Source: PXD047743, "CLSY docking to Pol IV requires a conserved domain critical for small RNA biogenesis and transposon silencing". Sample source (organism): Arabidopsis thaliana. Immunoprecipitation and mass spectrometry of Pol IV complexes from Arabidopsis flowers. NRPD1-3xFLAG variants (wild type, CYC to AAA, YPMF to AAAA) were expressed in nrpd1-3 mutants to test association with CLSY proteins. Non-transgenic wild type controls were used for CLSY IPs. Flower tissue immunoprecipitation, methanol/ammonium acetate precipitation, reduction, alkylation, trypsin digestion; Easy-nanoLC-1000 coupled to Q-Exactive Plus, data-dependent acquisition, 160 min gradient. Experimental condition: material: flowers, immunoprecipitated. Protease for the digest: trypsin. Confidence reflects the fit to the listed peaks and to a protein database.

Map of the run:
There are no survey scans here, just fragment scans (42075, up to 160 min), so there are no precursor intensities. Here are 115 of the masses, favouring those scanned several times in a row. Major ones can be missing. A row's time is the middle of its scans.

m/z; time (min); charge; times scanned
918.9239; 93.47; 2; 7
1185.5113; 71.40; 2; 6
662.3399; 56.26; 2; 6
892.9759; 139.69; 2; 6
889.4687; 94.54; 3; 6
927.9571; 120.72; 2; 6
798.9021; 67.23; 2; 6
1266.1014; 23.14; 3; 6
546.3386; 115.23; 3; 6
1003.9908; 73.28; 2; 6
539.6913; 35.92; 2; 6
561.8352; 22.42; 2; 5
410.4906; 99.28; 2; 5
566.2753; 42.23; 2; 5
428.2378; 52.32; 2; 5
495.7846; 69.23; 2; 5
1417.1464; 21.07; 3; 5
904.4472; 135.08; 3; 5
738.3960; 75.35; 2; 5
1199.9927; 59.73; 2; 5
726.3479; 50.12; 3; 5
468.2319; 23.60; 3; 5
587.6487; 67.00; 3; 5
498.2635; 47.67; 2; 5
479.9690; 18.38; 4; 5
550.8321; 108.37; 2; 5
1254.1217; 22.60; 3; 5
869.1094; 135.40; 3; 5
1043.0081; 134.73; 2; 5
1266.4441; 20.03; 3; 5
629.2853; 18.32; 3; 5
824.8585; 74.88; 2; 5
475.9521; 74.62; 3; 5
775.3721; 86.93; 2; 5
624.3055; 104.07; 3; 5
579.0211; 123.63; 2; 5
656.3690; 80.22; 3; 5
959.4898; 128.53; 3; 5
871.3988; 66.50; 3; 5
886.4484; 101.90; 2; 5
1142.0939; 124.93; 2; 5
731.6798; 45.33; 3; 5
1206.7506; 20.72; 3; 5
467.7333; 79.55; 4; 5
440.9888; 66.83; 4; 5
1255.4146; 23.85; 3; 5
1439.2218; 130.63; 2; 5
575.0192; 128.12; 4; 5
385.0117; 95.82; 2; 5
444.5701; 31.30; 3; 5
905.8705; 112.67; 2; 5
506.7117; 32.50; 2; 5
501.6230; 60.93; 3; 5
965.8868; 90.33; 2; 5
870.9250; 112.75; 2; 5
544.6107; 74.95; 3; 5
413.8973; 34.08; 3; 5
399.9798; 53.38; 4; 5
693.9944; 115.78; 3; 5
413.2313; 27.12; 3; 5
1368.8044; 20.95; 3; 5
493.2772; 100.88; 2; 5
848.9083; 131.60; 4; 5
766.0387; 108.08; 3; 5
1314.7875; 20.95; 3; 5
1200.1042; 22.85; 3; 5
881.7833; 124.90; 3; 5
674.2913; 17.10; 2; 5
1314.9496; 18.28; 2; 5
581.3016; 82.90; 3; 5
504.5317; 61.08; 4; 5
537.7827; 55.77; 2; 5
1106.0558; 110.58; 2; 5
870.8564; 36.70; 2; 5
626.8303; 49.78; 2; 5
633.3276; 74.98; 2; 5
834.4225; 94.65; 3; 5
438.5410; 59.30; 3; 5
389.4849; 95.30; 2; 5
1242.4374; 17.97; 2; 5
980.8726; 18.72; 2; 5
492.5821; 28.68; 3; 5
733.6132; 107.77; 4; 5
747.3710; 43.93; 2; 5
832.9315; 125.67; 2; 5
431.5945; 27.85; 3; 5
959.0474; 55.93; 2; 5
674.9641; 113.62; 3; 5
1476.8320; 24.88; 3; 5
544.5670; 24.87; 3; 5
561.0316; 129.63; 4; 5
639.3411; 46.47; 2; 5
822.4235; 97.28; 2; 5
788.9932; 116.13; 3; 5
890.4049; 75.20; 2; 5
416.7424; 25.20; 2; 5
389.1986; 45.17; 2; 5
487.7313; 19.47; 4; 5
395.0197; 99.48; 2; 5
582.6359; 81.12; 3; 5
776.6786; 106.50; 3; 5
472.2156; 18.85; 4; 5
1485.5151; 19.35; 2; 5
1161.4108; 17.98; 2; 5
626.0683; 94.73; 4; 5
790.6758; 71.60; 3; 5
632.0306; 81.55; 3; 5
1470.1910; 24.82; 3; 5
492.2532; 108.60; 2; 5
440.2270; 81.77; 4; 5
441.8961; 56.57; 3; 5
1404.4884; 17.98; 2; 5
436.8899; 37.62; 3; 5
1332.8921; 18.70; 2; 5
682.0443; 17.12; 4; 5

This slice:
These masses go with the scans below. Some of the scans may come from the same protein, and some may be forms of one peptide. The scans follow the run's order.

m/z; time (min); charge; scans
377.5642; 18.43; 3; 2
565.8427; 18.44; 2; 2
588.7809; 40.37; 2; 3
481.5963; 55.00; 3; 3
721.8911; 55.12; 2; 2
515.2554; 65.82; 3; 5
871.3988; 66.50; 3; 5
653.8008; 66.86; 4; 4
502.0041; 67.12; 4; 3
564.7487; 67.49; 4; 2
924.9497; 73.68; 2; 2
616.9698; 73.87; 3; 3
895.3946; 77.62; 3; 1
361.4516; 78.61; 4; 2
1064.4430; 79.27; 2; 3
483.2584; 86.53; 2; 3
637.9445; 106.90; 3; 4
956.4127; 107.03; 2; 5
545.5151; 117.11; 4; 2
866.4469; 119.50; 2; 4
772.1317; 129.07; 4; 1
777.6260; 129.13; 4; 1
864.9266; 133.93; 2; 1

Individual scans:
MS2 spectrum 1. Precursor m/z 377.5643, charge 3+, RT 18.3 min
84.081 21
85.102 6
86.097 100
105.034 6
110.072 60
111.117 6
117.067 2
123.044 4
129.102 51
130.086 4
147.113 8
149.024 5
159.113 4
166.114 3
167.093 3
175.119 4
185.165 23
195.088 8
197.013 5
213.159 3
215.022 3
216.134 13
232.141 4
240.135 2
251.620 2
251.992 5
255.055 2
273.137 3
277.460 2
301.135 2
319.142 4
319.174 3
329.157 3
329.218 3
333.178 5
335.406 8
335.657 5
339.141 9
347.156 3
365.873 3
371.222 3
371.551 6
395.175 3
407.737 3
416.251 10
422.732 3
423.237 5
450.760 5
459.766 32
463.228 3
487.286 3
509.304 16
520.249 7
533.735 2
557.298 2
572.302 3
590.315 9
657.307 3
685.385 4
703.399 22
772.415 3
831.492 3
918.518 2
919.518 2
Sequences that fit:
#1 IVSKIEKGEK (99%)
Protein: Phospholipase D alpha 1 (PLDALPHA1, Q38882)
Fragment matches:
84.081: immonium K-NH3
86.097: immonium L/I
129.102: y1-H2O
130.086: y1-NH3
147.113: y1
167.093: y3++
185.165: a2
213.159: b2
216.134: int. SK
329.218: int. SKI
333.178: y3
407.737: y7-NH3++
416.251: y7++
450.760: y8-H2O++
459.766: y8++
509.304: y9++
572.302: y5-H2O
590.315: y5
685.385: y6-H2O
703.399: y6
831.492: y7
918.518: y8
919.518: y8 13C

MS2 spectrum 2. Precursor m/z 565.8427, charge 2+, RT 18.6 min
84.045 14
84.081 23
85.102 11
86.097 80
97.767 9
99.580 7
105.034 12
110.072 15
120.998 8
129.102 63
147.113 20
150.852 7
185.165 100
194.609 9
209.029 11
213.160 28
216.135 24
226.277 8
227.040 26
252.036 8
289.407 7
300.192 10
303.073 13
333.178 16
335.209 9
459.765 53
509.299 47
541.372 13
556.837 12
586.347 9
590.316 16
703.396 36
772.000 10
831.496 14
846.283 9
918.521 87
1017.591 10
The same neutral mass as scan 1, at another charge and at about the same time. Shared peaks include that scan's y1, y3, y5, y6, y7, y8, y8++ and y9++.
Sequences that fit:
#1 IVSKIEKGEK (99%)
Protein: Phospholipase D alpha 1 (PLDALPHA1, Q38882)
Fragment matches:
84.045: immonium E-H2O
84.081: immonium K-NH3
86.097: immonium L/I
129.102: y1-H2O
147.113: y1
185.165: a2
213.160: b2
216.135: int. SK
300.192: b3
333.178: y3
459.765: y8++
509.299: y9++
541.372: b5
556.837: precursor-H2O++
590.316: y5
703.396: y6
831.496: y7
918.521: y8
1017.591: y9

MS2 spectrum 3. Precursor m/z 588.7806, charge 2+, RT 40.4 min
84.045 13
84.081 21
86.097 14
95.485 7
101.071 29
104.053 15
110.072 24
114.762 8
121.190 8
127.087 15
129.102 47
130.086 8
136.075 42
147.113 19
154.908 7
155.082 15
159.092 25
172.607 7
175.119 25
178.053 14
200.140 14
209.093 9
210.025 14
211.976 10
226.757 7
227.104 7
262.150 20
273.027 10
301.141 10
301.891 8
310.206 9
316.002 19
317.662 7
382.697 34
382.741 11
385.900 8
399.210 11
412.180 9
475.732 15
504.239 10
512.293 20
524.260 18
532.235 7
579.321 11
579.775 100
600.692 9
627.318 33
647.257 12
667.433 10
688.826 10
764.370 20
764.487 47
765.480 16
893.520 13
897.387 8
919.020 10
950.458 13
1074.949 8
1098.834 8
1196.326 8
Sequences that fit:
#1 EPWHDIHSR (99%)
Protein: Phospholipase D alpha 1 (PLDALPHA1, Q38882)
Fragment matches:
84.045: immonium E-H2O
86.097: immonium L/I
110.072: immonium H
159.092: immonium W
175.119: y1
209.093: b2-H2O
227.104: b2
262.150: y2
382.697: y6++
399.210: y3
475.732: y7++
512.293: y4
524.260: y8++
532.235: b4-H2O
579.775: precursor-H2O++
627.318: y5
647.257: b5-H2O
950.458: y7

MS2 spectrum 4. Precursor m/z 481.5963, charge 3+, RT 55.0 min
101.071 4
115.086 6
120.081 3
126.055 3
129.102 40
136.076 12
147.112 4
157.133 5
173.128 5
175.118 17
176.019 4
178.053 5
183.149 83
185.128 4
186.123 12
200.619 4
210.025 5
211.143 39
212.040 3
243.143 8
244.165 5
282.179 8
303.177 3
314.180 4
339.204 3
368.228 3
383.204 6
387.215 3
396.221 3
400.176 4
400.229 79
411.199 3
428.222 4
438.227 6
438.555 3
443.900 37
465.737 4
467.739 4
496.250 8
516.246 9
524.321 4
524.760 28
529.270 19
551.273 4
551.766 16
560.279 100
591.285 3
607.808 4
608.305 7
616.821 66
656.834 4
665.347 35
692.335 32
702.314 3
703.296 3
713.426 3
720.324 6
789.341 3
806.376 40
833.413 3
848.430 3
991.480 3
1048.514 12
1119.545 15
Sequences that fit:
#1 IPLAGGKNYEPQR (99%)
Protein: Phospholipase D alpha 1 (PLDALPHA1, Q38882)
Fragment matches:
101.071: immonium Q
136.076: immonium Y
157.133: int. LA-CO
175.118: y1
183.149: a2
185.128: int. LA
186.123: int. GK
200.619: y3++
211.143: b2
243.143: int. KN
282.179: int. PLA
303.177: y2
314.180: int. AGGK
339.204: int. PLAG
383.204: y3-NH3
396.221: int. PLAGG
400.229: y3
443.900: y12+++
467.739: y7++
496.250: y8++
516.246: y9-NH3++
524.321: int. PLAGGK
524.760: y9++
529.270: y4
551.273: y10-H2O++
551.766: y10-NH3++
560.279: y10++
608.305: y11-NH3++
616.821: y11++
656.834: y12-NH3++
665.347: y12++
692.335: y5
806.376: y6
1048.514: y9
1119.545: y10

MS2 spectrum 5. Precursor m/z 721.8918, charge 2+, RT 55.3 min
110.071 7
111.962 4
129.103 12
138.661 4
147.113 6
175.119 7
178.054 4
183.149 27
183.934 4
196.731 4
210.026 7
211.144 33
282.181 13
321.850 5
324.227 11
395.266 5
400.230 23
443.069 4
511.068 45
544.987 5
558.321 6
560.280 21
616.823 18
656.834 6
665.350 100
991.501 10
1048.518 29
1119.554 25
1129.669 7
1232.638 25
Same neutral mass as scan 4, in a different charge state and at about the same time. The peaks in common include that scan's b2, y1, y3, y9, y10, y10++, y11++ and y12++.
Sequences that fit:
#1 IPLAGGKNYEPQR (99%)
Protein: Phospholipase D alpha 1 (PLDALPHA1, Q38882)
Fragment matches:
175.119: y1
183.149: a2
211.144: b2
282.181: int. PLA
324.227: b3
395.266: b4
400.230: y3
560.280: y10++
616.823: y11++
656.834: y12-NH3++
665.350: y12++
991.501: y8
1048.518: y9
1119.554: y10
1232.638: y11

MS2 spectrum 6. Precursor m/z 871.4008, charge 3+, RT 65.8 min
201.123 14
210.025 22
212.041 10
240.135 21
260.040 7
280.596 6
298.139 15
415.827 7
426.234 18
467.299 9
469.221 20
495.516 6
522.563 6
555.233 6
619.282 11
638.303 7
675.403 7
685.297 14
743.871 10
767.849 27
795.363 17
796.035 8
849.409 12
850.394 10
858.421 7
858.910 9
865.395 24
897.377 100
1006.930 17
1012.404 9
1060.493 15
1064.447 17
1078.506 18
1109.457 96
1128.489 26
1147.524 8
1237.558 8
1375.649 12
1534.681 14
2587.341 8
Sequences that fit:
#1 EVKKDGEYEPAEKPDPDTDYMR (90%)
Protein: Phospholipase D alpha 1 (PLDALPHA1, Q38882)
Fragment matches:
201.123: a2
298.139: int. EPA
426.234: int. PAEK
467.299: b4-H2O
469.221: y3
555.233: y9++
619.282: y10++
685.297: y5
767.849: y13++
795.363: y20+++
849.409: b15-H2O++
858.421: b15++
865.395: precursor-H2O+++
897.377: y7
1006.930: y17++
1012.404: y8
1060.493: b9-H2O
1064.447: y18++
1078.506: b9
1109.457: y9
1128.489: y19++
1237.558: y10
1375.649: b12
1534.681: y13

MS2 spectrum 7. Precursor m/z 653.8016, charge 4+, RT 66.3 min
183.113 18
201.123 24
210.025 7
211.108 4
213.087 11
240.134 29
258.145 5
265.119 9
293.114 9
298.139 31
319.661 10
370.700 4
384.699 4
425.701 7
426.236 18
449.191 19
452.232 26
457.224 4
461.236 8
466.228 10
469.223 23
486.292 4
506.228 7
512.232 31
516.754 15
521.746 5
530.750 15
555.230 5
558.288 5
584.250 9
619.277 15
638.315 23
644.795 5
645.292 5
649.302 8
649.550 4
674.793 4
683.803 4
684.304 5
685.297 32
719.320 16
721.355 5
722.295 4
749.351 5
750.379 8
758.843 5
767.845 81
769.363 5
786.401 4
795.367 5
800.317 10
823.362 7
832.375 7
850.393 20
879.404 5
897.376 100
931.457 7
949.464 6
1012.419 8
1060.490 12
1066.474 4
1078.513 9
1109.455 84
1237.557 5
Same neutral mass as scan 6, in a different charge state. The peaks in common include that scan's y7, y8, y9, y9++, y10, y10++, y13++ and y20+++.
Sequences that fit:
#1 EVKKDGEYEPAEKPDPDTDYMR (99%)
Protein: Phospholipase D alpha 1 (PLDALPHA1, Q38882)
Fragment matches:
201.123: a2
211.108: b2-H2O
213.087: int. PD
240.134: int. EK-H2O
258.145: int. EK
265.119: int. EY-CO
293.114: int. EY
298.139: int. EPA
384.699: b7-H2O++
426.236: int. PAEK
449.191: y7++
466.228: b8-H2O++
469.223: y3
512.232: y13+++
530.750: b9-H2O++
555.230: y9++
584.250: y4
619.277: y10++
638.315: int. PAEKPD
649.302: precursor-H2O++++
649.550: precursor-NH3++++
674.793: y11-H2O++
683.803: y11++
684.304: y11++ 13C
685.297: y5
719.320: y12++
758.843: y13-H2O++
767.845: y13++
769.363: b7-NH3
786.401: b7
795.367: y20+++
800.317: y6
823.362: y14-H2O++
832.375: y14++
897.376: y7
931.457: b8-H2O
949.464: b8
1012.419: y8
1060.490: b9-H2O
1078.513: b9
1109.455: y9
1237.557: y10

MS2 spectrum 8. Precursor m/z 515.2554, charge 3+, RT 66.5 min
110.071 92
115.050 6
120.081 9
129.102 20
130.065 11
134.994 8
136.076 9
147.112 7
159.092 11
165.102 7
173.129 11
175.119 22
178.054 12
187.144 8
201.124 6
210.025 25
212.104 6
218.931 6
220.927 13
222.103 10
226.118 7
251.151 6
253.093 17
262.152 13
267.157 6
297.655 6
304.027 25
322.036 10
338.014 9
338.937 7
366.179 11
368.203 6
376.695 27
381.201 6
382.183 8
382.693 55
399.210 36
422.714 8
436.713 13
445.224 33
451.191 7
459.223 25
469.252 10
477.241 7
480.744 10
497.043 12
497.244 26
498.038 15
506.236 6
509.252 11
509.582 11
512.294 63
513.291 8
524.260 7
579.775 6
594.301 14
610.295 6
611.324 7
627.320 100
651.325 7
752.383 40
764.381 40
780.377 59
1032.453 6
Compared with scan 3, this peptide measures about 367.20 Da heavier. Shared peaks include scan 3's y1, y2, y3, y4, y5, y6++ and y8++. Moved by the same mass: scan 3's b2 to 594.301 (b6 here).
Sequences that fit:
#1 GGPREPWHDIHSR (99%)
Protein: Phospholipase D alpha 1 (PLDALPHA1, Q38882)
Fragment matches:
110.071: immonium H
115.050: b2
159.092: immonium W
175.119: y1
212.104: b3
251.151: int. IH
253.093: int. HD
262.152: y2
297.655: b6++
366.179: int. HDI
368.203: b4
381.201: y3-H2O
382.183: y3-NH3
382.693: y6++
399.210: y3
459.223: b8++
469.252: a5
477.241: y11+++
497.244: b5
509.252: precursor-H2O+++
509.582: precursor-NH3+++
512.294: y4
524.260: y8++
579.775: y9-H2O++
594.301: b6
610.295: y5-NH3
627.320: y5
752.383: a7
764.381: y6
780.377: b7
1032.453: b9

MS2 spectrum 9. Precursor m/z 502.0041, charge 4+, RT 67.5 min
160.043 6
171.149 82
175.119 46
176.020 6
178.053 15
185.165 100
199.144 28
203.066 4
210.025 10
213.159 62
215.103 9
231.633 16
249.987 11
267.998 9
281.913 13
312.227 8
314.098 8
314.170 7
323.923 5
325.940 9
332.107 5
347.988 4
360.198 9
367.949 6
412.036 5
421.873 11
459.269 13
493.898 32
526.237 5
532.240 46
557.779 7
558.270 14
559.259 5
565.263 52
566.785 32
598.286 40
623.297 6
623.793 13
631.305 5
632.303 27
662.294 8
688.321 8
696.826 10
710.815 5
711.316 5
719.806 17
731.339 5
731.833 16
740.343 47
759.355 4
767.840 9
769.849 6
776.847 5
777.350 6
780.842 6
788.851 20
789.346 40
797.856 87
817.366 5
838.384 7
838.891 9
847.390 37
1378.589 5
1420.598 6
Sequences that fit:
#1 IVVVDSEMPSRGGSEMRR (99%)
Protein: Phospholipase D alpha 1 (PLDALPHA1, Q38882)
Fragment matches:
171.149: int. VV-CO
175.119: y1
185.165: a2
199.144: int. VV
203.066: int. DS
213.159: b2
215.103: int. VD
231.633: y3++
312.227: b3
314.098: int. DSE-H2O
314.170: int. VVD
332.107: int. DSE
421.873: y11+++
493.898: y13+++
532.240: y14+++
557.779: y10-H2O++
558.270: y10-NH3++
565.263: y15+++
566.785: y10++
598.286: y16+++
623.297: y11-H2O++
623.793: y11-NH3++
631.305: y17+++
632.303: y11++
696.826: y12++
731.339: y13-H2O++
731.833: y13-NH3++
740.343: y13++
788.851: y14-H2O++
789.346: y14-NH3++
797.856: y14++
838.384: y15-H2O++
838.891: y15-H2O++ 13C
847.390: y15++

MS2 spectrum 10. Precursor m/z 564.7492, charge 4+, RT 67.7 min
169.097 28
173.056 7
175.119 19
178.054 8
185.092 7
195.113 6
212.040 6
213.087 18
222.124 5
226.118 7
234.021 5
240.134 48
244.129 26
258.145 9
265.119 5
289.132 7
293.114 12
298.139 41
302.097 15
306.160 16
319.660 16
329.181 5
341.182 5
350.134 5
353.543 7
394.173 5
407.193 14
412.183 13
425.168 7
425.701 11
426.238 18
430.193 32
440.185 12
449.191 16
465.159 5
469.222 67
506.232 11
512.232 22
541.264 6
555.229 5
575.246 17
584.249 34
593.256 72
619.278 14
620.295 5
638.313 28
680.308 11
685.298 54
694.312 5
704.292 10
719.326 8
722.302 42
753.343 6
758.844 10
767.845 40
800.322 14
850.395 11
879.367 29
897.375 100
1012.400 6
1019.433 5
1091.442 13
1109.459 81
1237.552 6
Compared with scan 7, the neutral mass is about 356.21 Da lighter. Shared peaks include that scan's y8, y9, y9++, y10, y10++, y12++, y13++ and y13+++. Shifted by that mass: that scan's b7 to 430.193 (b4 here), b8 to 593.256 (b5 here), b9 to 722.302 (b6 here).
Sequences that fit:
#1 KDGEYEPAEKPDPDTDYMR (99%)
Protein: Phospholipase D alpha 1 (PLDALPHA1, Q38882)
Fragment matches:
169.097: int. PA
173.056: int. DG
175.119: y1
185.092: int. PD-CO
213.087: int. PD
226.118: b2-H2O
240.134: int. EK-H2O
244.129: b2
258.145: int. EK
265.119: int. EY-CO
289.132: y2-NH3
293.114: int. EY
298.139: int. EPA
302.097: int. DGE
306.160: y2
329.181: int. AEK
341.182: int. KPD
350.134: int. GEY
412.183: b4-H2O
425.168: int. PDPD
430.193: b4
440.185: y7-H2O++
449.191: y7++
465.159: int. DGEY
469.222: y3
512.232: y13+++
555.229: y9++
575.246: b5-H2O
584.249: y4
593.256: b5
619.278: y10++
638.313: int. PAEKPD
680.308: b12++
685.298: y5
704.292: b6-H2O
719.326: y12++
722.302: b6
758.844: y13-H2O++
767.845: y13++
800.322: y6
879.367: y7-H2O
897.375: y7
1012.400: y8
1019.433: b9
1091.442: y9-H2O
1109.459: y9
1237.552: y10

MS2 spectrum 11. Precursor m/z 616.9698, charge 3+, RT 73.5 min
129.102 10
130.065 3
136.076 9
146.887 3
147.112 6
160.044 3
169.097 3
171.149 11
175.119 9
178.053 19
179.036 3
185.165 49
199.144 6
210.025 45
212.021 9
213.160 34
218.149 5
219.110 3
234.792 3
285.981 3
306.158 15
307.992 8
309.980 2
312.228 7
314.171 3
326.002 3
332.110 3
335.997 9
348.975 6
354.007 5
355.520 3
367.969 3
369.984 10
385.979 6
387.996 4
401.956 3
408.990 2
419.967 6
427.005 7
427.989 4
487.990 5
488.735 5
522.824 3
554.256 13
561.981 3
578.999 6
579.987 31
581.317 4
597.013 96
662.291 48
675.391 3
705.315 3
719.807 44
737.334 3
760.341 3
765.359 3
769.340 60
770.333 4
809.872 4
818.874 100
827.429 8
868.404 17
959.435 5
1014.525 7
Compared with scan 9, this peptide measures about 156.10 Da lighter. Shared peaks include scan 9's b2, b3 and y1. Moved by the same mass, divided by the ion's charge: scan 9's y10++ to 488.735 (y9++ here), y11++ to 554.256 (y10++ here), y13++ to 662.291 (y12++ here), y14++ to 719.807 (y13++ here), y15++ to 769.340 (y14++ here).
Sequences that fit:
#1 IVVVDSEMPSRGGSEMR (99%)
Protein: Phospholipase D alpha 1 (PLDALPHA1, Q38882)
Fragment matches:
171.149: int. VV-CO
175.119: y1
185.165: a2
199.144: int. VV
213.160: b2
306.158: y2
312.228: b3
314.171: int. VVD
332.110: int. DSE
488.735: y9++
554.256: y10++
662.291: y12++
719.807: y13++
760.341: y14-H2O++
769.340: y14++
809.872: y15-H2O++
818.874: y15++
868.404: y16++
959.435: y9-NH3

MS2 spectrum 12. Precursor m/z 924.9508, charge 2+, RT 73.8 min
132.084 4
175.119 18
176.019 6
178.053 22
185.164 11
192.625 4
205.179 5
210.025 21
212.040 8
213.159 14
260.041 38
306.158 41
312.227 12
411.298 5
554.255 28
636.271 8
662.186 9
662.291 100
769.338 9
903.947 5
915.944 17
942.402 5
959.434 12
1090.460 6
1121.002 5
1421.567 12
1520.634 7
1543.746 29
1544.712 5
Same neutral mass as scan 11, in a different charge state and at about the same time. The peaks in common include scan 11's b2, b3, y1, y2, y10++, y12++ and y14++.
Sequences that fit:
#1 IVVVDSEMPSRGGSEMR (99%)
Protein: Phospholipase D alpha 1 (PLDALPHA1, Q38882)
Fragment matches:
175.119: y1
185.164: a2
213.159: b2
306.158: y2
312.227: b3
411.298: b4
554.255: y10++
636.271: y6
662.291: y12++
769.338: y14++
915.944: precursor-H2O++
959.434: y9-NH3
1421.567: y13-NH3
1520.634: y14-NH3
1543.746: b15

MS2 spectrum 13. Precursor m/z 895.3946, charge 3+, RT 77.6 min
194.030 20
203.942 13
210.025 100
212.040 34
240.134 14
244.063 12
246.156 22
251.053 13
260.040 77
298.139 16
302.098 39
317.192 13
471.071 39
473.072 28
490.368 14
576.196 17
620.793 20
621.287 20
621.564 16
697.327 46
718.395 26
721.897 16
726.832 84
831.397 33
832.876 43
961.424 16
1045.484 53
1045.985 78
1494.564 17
Sequences that fit:
#1 DGEYEPAEKPDPDTDYMRAQEAR as its M+1 isotope (90%)
Protein: Phospholipase D alpha 1 (PLDALPHA1, Q38882)
Fragment matches:
246.156: y2
298.139: int. EPA
302.098: b3
576.196: b5-H2O
620.793: y10++
726.832: y12++
832.876: y14++
1045.484: y18++
1045.985: y18++ 13C

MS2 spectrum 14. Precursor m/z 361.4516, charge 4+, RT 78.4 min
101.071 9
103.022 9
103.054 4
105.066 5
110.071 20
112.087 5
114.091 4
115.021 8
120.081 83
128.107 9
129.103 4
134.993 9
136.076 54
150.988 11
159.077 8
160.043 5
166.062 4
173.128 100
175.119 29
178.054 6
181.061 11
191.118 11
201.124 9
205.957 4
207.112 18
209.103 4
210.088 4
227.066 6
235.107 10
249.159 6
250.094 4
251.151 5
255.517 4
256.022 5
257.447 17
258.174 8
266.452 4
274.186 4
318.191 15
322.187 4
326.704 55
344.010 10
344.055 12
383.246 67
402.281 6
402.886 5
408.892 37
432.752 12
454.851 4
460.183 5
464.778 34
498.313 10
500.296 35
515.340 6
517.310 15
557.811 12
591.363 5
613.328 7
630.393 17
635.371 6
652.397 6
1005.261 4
Sequences that fit:
#1 SIQDAYIHAIRR (99%)
Protein: Phospholipase D alpha 1 (PLDALPHA1, Q38882) (or a close relative)
Fragment matches:
101.071: immonium Q
110.071: immonium H
112.087: immonium R-NH3
136.076: immonium Y
173.128: a2
175.119: y1
201.124: b2
207.112: int. AY-CO
209.103: int. HA
235.107: int. AY
251.151: int. IH
258.174: y4++
318.191: y5-NH3++
322.187: int. IHA
326.704: y5++
383.246: y6++
464.778: y7++
498.313: y4-NH3
500.296: y8++
515.340: y4
557.811: y9++
613.328: y10-NH3++
635.371: y5-NH3
652.397: y5

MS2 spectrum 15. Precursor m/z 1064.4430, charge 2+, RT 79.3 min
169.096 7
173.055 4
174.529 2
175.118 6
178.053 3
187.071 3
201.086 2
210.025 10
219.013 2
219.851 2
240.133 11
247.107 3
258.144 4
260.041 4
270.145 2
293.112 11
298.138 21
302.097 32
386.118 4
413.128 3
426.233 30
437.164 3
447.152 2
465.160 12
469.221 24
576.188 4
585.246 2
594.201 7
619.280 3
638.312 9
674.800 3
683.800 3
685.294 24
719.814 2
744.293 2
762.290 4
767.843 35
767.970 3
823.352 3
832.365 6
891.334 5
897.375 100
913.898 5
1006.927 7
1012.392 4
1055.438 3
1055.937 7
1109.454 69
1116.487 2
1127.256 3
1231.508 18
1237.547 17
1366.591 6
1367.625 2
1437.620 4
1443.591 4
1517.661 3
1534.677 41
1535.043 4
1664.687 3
Compared with scan 10, the neutral mass is about 128.10 Da lighter. Recurring here: that scan's y3, y5, y7, y8, y9, y10, y10++ and y13++. Shifted by that mass: that scan's b4 to 302.097 (b3 here), b5 to 465.160 (b4 here), b6 to 594.201 (b5 here), b9 to 891.334 (b8 here).
Sequences that fit:
#1 DGEYEPAEKPDPDTDYMR (99%)
Protein: Phospholipase D alpha 1 (PLDALPHA1, Q38882)
Fragment matches:
169.096: int. PA
173.055: b2
175.118: y1
187.071: int. GE
201.086: int. AE
240.133: int. EK-H2O
258.144: int. EK
293.112: int. EY
298.138: int. EPA
302.097: b3
426.233: int. PAEK
437.164: a4
447.152: b4-H2O
465.160: b4
469.221: y3
576.188: b5-H2O
594.201: b5
619.280: y10++
638.312: int. PAEKPD
683.800: y11++
685.294: y5
762.290: b7
767.843: y13++
823.352: y14-H2O++
832.365: y14++
891.334: b8
897.375: y7
913.898: y15++
1006.927: y17++
1012.392: y8
1055.438: precursor-H2O++
1055.937: precursor-NH3++
1109.454: y9
1116.487: b10
1231.508: b11
1237.547: y10
1366.591: y11
1437.620: y12
1443.591: b13
1517.661: y13-NH3
1534.677: y13

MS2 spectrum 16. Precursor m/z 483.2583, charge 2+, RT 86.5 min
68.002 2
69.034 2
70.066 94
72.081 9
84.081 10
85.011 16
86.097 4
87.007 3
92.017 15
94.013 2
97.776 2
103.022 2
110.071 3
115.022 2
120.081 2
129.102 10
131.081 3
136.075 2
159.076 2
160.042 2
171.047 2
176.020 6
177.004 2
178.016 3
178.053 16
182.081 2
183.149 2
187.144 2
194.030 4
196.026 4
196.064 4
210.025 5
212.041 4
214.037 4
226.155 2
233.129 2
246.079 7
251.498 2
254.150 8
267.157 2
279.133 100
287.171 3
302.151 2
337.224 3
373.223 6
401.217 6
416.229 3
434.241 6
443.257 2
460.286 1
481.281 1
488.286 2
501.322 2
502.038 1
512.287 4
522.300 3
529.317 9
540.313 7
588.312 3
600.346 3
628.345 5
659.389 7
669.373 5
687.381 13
Sequences that fit:
#1 SAKFPGVPY (98%)
Protein: Phospholipase D alpha 1 (PLDALPHA1, Q38882) (or a close relative)
Fragment matches:
70.066: immonium P
72.081: immonium V
84.081: immonium K-NH3
120.081: immonium F
131.081: a2
136.075: immonium Y
159.076: b2
182.081: y1
254.150: int. PGV
279.133: y2
287.171: b3
302.151: int. FPG
373.223: int. KFP
401.217: int. FPGV
416.229: b4-H2O
434.241: b4
588.312: b6
659.389: a7
669.373: b7-H2O
687.381: b7

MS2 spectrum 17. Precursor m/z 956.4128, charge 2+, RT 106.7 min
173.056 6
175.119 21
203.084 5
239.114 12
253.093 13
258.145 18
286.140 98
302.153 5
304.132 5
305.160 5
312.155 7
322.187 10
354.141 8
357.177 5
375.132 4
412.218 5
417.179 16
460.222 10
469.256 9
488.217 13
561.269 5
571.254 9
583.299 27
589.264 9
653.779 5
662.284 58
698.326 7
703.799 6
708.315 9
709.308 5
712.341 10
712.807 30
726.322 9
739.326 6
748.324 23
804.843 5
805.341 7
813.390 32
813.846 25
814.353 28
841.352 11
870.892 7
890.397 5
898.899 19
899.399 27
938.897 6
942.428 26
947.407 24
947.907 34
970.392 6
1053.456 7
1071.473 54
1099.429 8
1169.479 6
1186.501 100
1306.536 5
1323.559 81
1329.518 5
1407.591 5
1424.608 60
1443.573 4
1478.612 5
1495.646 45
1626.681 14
Sequences that fit:
#1 DGLMATHDEETENFFR (99%)
Protein: Phospholipase D alpha 1 (PLDALPHA1, Q38882) (or a close relative)
Fragment matches:
173.056: b2
175.119: y1
203.084: int. MA
239.114: int. TH
253.093: int. HD
258.145: a3
286.140: b3
302.153: int. GLM
304.132: int. MAT
305.160: y2-NH3
322.187: y2
354.141: int. THD
417.179: b4
460.222: a5
469.256: y3
488.217: b5
561.269: a6
571.254: b6-H2O
583.299: y4
589.264: b6
662.284: y10++
698.326: a7
703.799: y11-H2O++
708.315: b7-H2O
712.341: y5
712.807: y11++
726.322: b7
739.326: y12-H2O++
748.324: y12++
804.843: y13-H2O++
805.341: y13-H2O++ 13C
813.390: y6
813.846: y13++
814.353: y13++ 13C
841.352: b8
898.899: y15++
899.399: y15++ 13C
942.428: y7
947.407: precursor-H2O++
947.907: precursor-NH3++
970.392: b9
1053.456: y8-H2O
1071.473: y8
1099.429: b10
1169.479: y9-NH3
1186.501: y9
1306.536: y10-NH3
1323.559: y10
1329.518: b12
1407.591: y11-NH3
1424.608: y11
1443.573: b13
1478.612: y12-NH3
1495.646: y12
1626.681: y13

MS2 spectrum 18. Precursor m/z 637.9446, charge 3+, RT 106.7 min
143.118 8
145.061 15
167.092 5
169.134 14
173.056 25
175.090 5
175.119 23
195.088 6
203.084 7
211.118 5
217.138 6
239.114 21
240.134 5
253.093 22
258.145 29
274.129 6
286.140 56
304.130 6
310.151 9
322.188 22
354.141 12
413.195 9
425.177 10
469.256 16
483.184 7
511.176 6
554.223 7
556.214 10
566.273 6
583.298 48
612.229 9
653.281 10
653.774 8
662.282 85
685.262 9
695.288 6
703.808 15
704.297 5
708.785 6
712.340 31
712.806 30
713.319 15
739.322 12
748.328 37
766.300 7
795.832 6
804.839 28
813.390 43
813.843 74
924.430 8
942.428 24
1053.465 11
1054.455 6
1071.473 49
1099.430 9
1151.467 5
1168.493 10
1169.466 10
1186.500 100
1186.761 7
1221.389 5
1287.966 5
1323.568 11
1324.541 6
Same neutral mass as scan 17, in a different charge state and at about the same time. The peaks in common include that scan's y7, y8, y9, y10, y10++, y11++, y12++ and y13++.
Sequences that fit:
#1 DGLMATHDEETENFFR (99%)
Protein: Phospholipase D alpha 1 (PLDALPHA1, Q38882) (or a close relative)
Fragment matches:
145.061: a2
173.056: b2
175.090: int. MA-CO
175.119: y1
203.084: int. MA
211.118: int. TH-CO
239.114: int. TH
253.093: int. HD
258.145: a3
286.140: b3
304.130: int. MAT
310.151: int. ATH
322.188: y2
354.141: int. THD
425.177: int. ATHD
469.256: y3
483.184: int. THDE
511.176: int. HDEE
566.273: y4-NH3
583.298: y4
653.281: y10-H2O++
653.774: y10-NH3++
662.282: y10++
703.808: y11-H2O++
704.297: y11-NH3++
712.340: y5
712.806: y11++
739.322: y12-H2O++
748.328: y12++
804.839: y13-H2O++
813.390: y6
813.843: y13++
924.430: y7-H2O
942.428: y7
1053.465: y8-H2O
1054.455: y8-NH3
1071.473: y8
1099.430: b10
1168.493: y9-H2O
1169.466: y9-NH3
1186.500: y9
1323.568: y10

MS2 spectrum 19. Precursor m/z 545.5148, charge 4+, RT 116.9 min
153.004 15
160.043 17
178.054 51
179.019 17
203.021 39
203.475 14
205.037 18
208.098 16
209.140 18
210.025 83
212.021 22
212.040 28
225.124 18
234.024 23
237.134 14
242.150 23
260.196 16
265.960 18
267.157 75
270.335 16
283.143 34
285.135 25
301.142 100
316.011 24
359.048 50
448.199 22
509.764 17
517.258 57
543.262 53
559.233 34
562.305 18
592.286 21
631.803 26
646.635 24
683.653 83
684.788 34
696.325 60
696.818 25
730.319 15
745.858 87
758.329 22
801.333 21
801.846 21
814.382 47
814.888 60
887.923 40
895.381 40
Sequences that fit:
#1 LQYFHVEEDRNWNMGIK (99%)
Protein: Phospholipase D alpha 1 (PLDALPHA1, Q38882)
Fragment matches:
225.124: b2-NH3
242.150: b2
260.196: y2
448.199: int. YFH
509.764: y8++
543.262: y13+++
562.305: y5
592.286: y14+++
631.803: y10++
646.635: y15+++
696.325: y11++
745.858: y12++
814.382: y13++
814.888: y13++ 13C
887.923: y14++

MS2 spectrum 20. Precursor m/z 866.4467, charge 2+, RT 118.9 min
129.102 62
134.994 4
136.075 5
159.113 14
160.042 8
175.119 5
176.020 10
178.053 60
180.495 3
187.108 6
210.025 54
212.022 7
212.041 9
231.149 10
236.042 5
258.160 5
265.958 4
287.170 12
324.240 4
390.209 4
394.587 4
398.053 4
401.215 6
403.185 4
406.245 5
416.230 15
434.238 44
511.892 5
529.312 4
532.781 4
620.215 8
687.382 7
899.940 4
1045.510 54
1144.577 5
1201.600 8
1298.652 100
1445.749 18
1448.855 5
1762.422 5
Against scan 16, the neutral mass is about 766.38 Da heavier. The peaks in common include that scan's b3, b4 and b7. Shifted by that mass: scan 16's y2 to 1045.510 (y8 here).
Sequences that fit:
#1 SAKFPGVPYTFFSQR (99%)
Protein: Phospholipase D alpha 1 (PLDALPHA1, Q38882) (or a close relative)
Fragment matches:
136.075: immonium Y
175.119: y1
287.170: b3
390.209: y3
401.215: int. FPGV
406.245: a4
416.230: b4-H2O
434.238: b4
687.382: b7
1045.510: y8
1144.577: y9
1201.600: y10
1298.652: y11

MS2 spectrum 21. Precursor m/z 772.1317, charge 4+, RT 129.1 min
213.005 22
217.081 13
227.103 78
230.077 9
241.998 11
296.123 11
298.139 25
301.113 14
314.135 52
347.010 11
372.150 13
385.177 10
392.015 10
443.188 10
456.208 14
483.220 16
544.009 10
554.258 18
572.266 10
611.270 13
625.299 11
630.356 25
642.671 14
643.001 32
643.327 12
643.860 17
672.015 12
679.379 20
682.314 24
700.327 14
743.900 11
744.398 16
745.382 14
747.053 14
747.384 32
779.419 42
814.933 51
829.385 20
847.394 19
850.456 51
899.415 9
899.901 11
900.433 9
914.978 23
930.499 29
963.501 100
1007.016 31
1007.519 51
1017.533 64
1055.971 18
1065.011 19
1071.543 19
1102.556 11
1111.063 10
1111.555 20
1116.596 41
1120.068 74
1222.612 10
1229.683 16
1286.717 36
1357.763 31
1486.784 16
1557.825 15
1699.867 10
Sequences that fit:
#1 SIDGGAAAGFPESPEAAAEAGLVSGKDNIIDR (99%)
Protein: Phospholipase D alpha 1 (PLDALPHA1, Q38882)
Fragment matches:
217.081: int. ES
227.103: int. PE
230.077: int. DN
296.123: int. PES-H2O
298.139: b3-H2O
301.113: int. DGGA
314.135: int. PES
483.220: b6-H2O
554.258: b7-H2O
572.266: b7
611.270: int. PESPEA
625.299: b8-H2O
630.356: y5
642.671: y19+++
643.001: y19+++ 13C
643.860: y12++
679.379: y13++
682.314: b9-H2O
700.327: b9
743.900: y14++
744.398: y14++ 13C
745.382: y6
747.053: y22+++
747.384: y22+++ 13C
779.419: y15++
814.933: y16++
829.385: b10-H2O
847.394: b10
850.456: y17++
914.978: y18++
930.499: y8
963.501: y19++
1007.016: y20++
1007.519: y20++ 13C
1017.533: y9
1071.543: y21++
1111.063: y22-H2O++
1111.555: y22-NH3++
1116.596: y10
1120.068: y22++
1229.683: y11
1286.717: y12
1357.763: y13
1486.784: y14
1557.825: y15
1699.867: y17

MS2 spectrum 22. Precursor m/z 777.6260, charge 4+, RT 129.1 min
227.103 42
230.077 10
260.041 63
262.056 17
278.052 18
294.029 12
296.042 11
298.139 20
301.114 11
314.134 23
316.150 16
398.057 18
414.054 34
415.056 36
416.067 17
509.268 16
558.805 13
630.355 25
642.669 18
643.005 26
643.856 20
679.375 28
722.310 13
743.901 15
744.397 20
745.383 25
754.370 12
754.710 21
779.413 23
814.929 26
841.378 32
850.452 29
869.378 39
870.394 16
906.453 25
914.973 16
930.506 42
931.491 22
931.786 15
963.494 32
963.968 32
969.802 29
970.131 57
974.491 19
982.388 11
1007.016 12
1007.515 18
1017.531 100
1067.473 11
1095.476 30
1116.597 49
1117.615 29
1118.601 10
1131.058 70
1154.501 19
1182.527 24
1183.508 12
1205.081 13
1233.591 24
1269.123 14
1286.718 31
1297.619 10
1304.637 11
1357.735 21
Compared with scan 21, this peptide measures about 21.98 Da heavier. The peaks in common include that scan's y14++, y15++, y16++, y17++, y18++, y19++, y19+++ and y20++. Shifted by that mass, divided by the ion's charge: that scan's y22++ to 1131.058, y22+++ to 754.370.
Sequences that fit:
#1 SIDGGAAAGFPESPEAAAEAGLVSGKDNIIDR + a sodium ion in place of a proton (+21.982 Da) (site open) (90%)
Protein: Phospholipase D alpha 1 (PLDALPHA1, Q38882)
Fragment matches:
227.103: int. PE
230.077: int. DN
298.139: b3-H2O
301.114: int. DGGA
314.134: int. SPE
316.150: b3
509.268: y9++
558.805: y10++
630.355: y5
642.669: y19+++
643.005: y19+++ 13C
643.856: y12++
679.375: y13++
743.901: y14++
744.397: y14++ 13C
745.383: y6
754.370: y22+++
754.710: y22+++ 13C
779.413: y15++
814.929: y16++
850.452: y17++
906.453: y18-NH3++
914.973: y18++
930.506: y8
963.494: y19++
969.802: y30+++
970.131: y30+++ 13C
1007.016: y20++
1007.515: y20++ 13C
1017.531: y9
1067.473: a12
1095.476: b12
1116.597: y10
1131.058: y22++
1286.718: y12
1357.735: y13

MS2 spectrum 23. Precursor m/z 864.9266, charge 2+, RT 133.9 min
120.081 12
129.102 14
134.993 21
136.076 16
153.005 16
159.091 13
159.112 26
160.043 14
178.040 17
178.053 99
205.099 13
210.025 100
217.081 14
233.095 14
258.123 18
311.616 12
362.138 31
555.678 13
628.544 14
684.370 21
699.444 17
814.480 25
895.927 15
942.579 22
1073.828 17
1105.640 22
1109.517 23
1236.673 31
Sequences that fit:
#1 TMEMMYKDVIQALR (99%)
Protein: Phospholipase D alpha 1 (PLDALPHA1, Q38882)
Fragment matches:
136.076: immonium Y
205.099: a2
233.095: b2
362.138: b3
684.370: y11++
699.444: y6
814.480: y7
942.579: y8
1105.640: y9
1236.673: y10

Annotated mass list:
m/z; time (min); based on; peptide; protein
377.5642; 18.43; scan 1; IVSKIEKGEK; PLDALPHA1
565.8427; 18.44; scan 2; IVSKIEKGEK; PLDALPHA1
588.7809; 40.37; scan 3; EPWHDIHSR; PLDALPHA1
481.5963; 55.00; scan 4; IPLAGGKNYEPQR; PLDALPHA1
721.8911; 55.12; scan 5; IPLAGGKNYEPQR; PLDALPHA1
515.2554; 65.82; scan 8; GGPREPWHDIHSR; PLDALPHA1
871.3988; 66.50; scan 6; EVKKDGEYEPAEKPDPDTDYMR; PLDALPHA1
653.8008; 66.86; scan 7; EVKKDGEYEPAEKPDPDTDYMR; PLDALPHA1
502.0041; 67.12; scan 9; IVVVDSEMPSRGGSEMRR; PLDALPHA1
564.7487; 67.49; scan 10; KDGEYEPAEKPDPDTDYMR; PLDALPHA1
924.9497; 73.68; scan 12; IVVVDSEMPSRGGSEMR; PLDALPHA1
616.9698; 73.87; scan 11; IVVVDSEMPSRGGSEMR; PLDALPHA1
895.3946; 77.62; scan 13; DGEYEPAEKPDPDTDYMRAQEAR as its M+1 isotope; PLDALPHA1
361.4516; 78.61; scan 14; SIQDAYIHAIRR; PLDALPHA1 (or a close relative)
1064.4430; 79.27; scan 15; DGEYEPAEKPDPDTDYMR; PLDALPHA1
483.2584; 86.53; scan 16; SAKFPGVPY; PLDALPHA1 (or a close relative)
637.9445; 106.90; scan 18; DGLMATHDEETENFFR; PLDALPHA1 (or a close relative)
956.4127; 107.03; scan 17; DGLMATHDEETENFFR; PLDALPHA1 (or a close relative)
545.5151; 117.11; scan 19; LQYFHVEEDRNWNMGIK; PLDALPHA1
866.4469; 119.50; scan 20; SAKFPGVPYTFFSQR; PLDALPHA1 (or a close relative)
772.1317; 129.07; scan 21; SIDGGAAAGFPESPEAAAEAGLVSGKDNIIDR; PLDALPHA1
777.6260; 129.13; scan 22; SIDGGAAAGFPESPEAAAEAGLVSGKDNIIDR + a sodium ion in place of a proton (+21.982 Da) (site open); PLDALPHA1
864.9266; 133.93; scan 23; TMEMMYKDVIQALR; PLDALPHA1

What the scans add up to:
- Scans 1, 2, 3, 4, 5, 6, 7, 8, 9, 10, 11, 12, 13, 14, 15, 16, 17, 18, 19, 20, 21, 22 and 23: 17 peptides of Phospholipase D alpha 1 (PLDALPHA1, Q38882). These scans cover residues 146-177, 198-210, 285-300, 335-352, 399-411, 469-512, 555-564, 594-607 and 628-654 of its 810 residues. 4 of the peptides could also come from a close relative.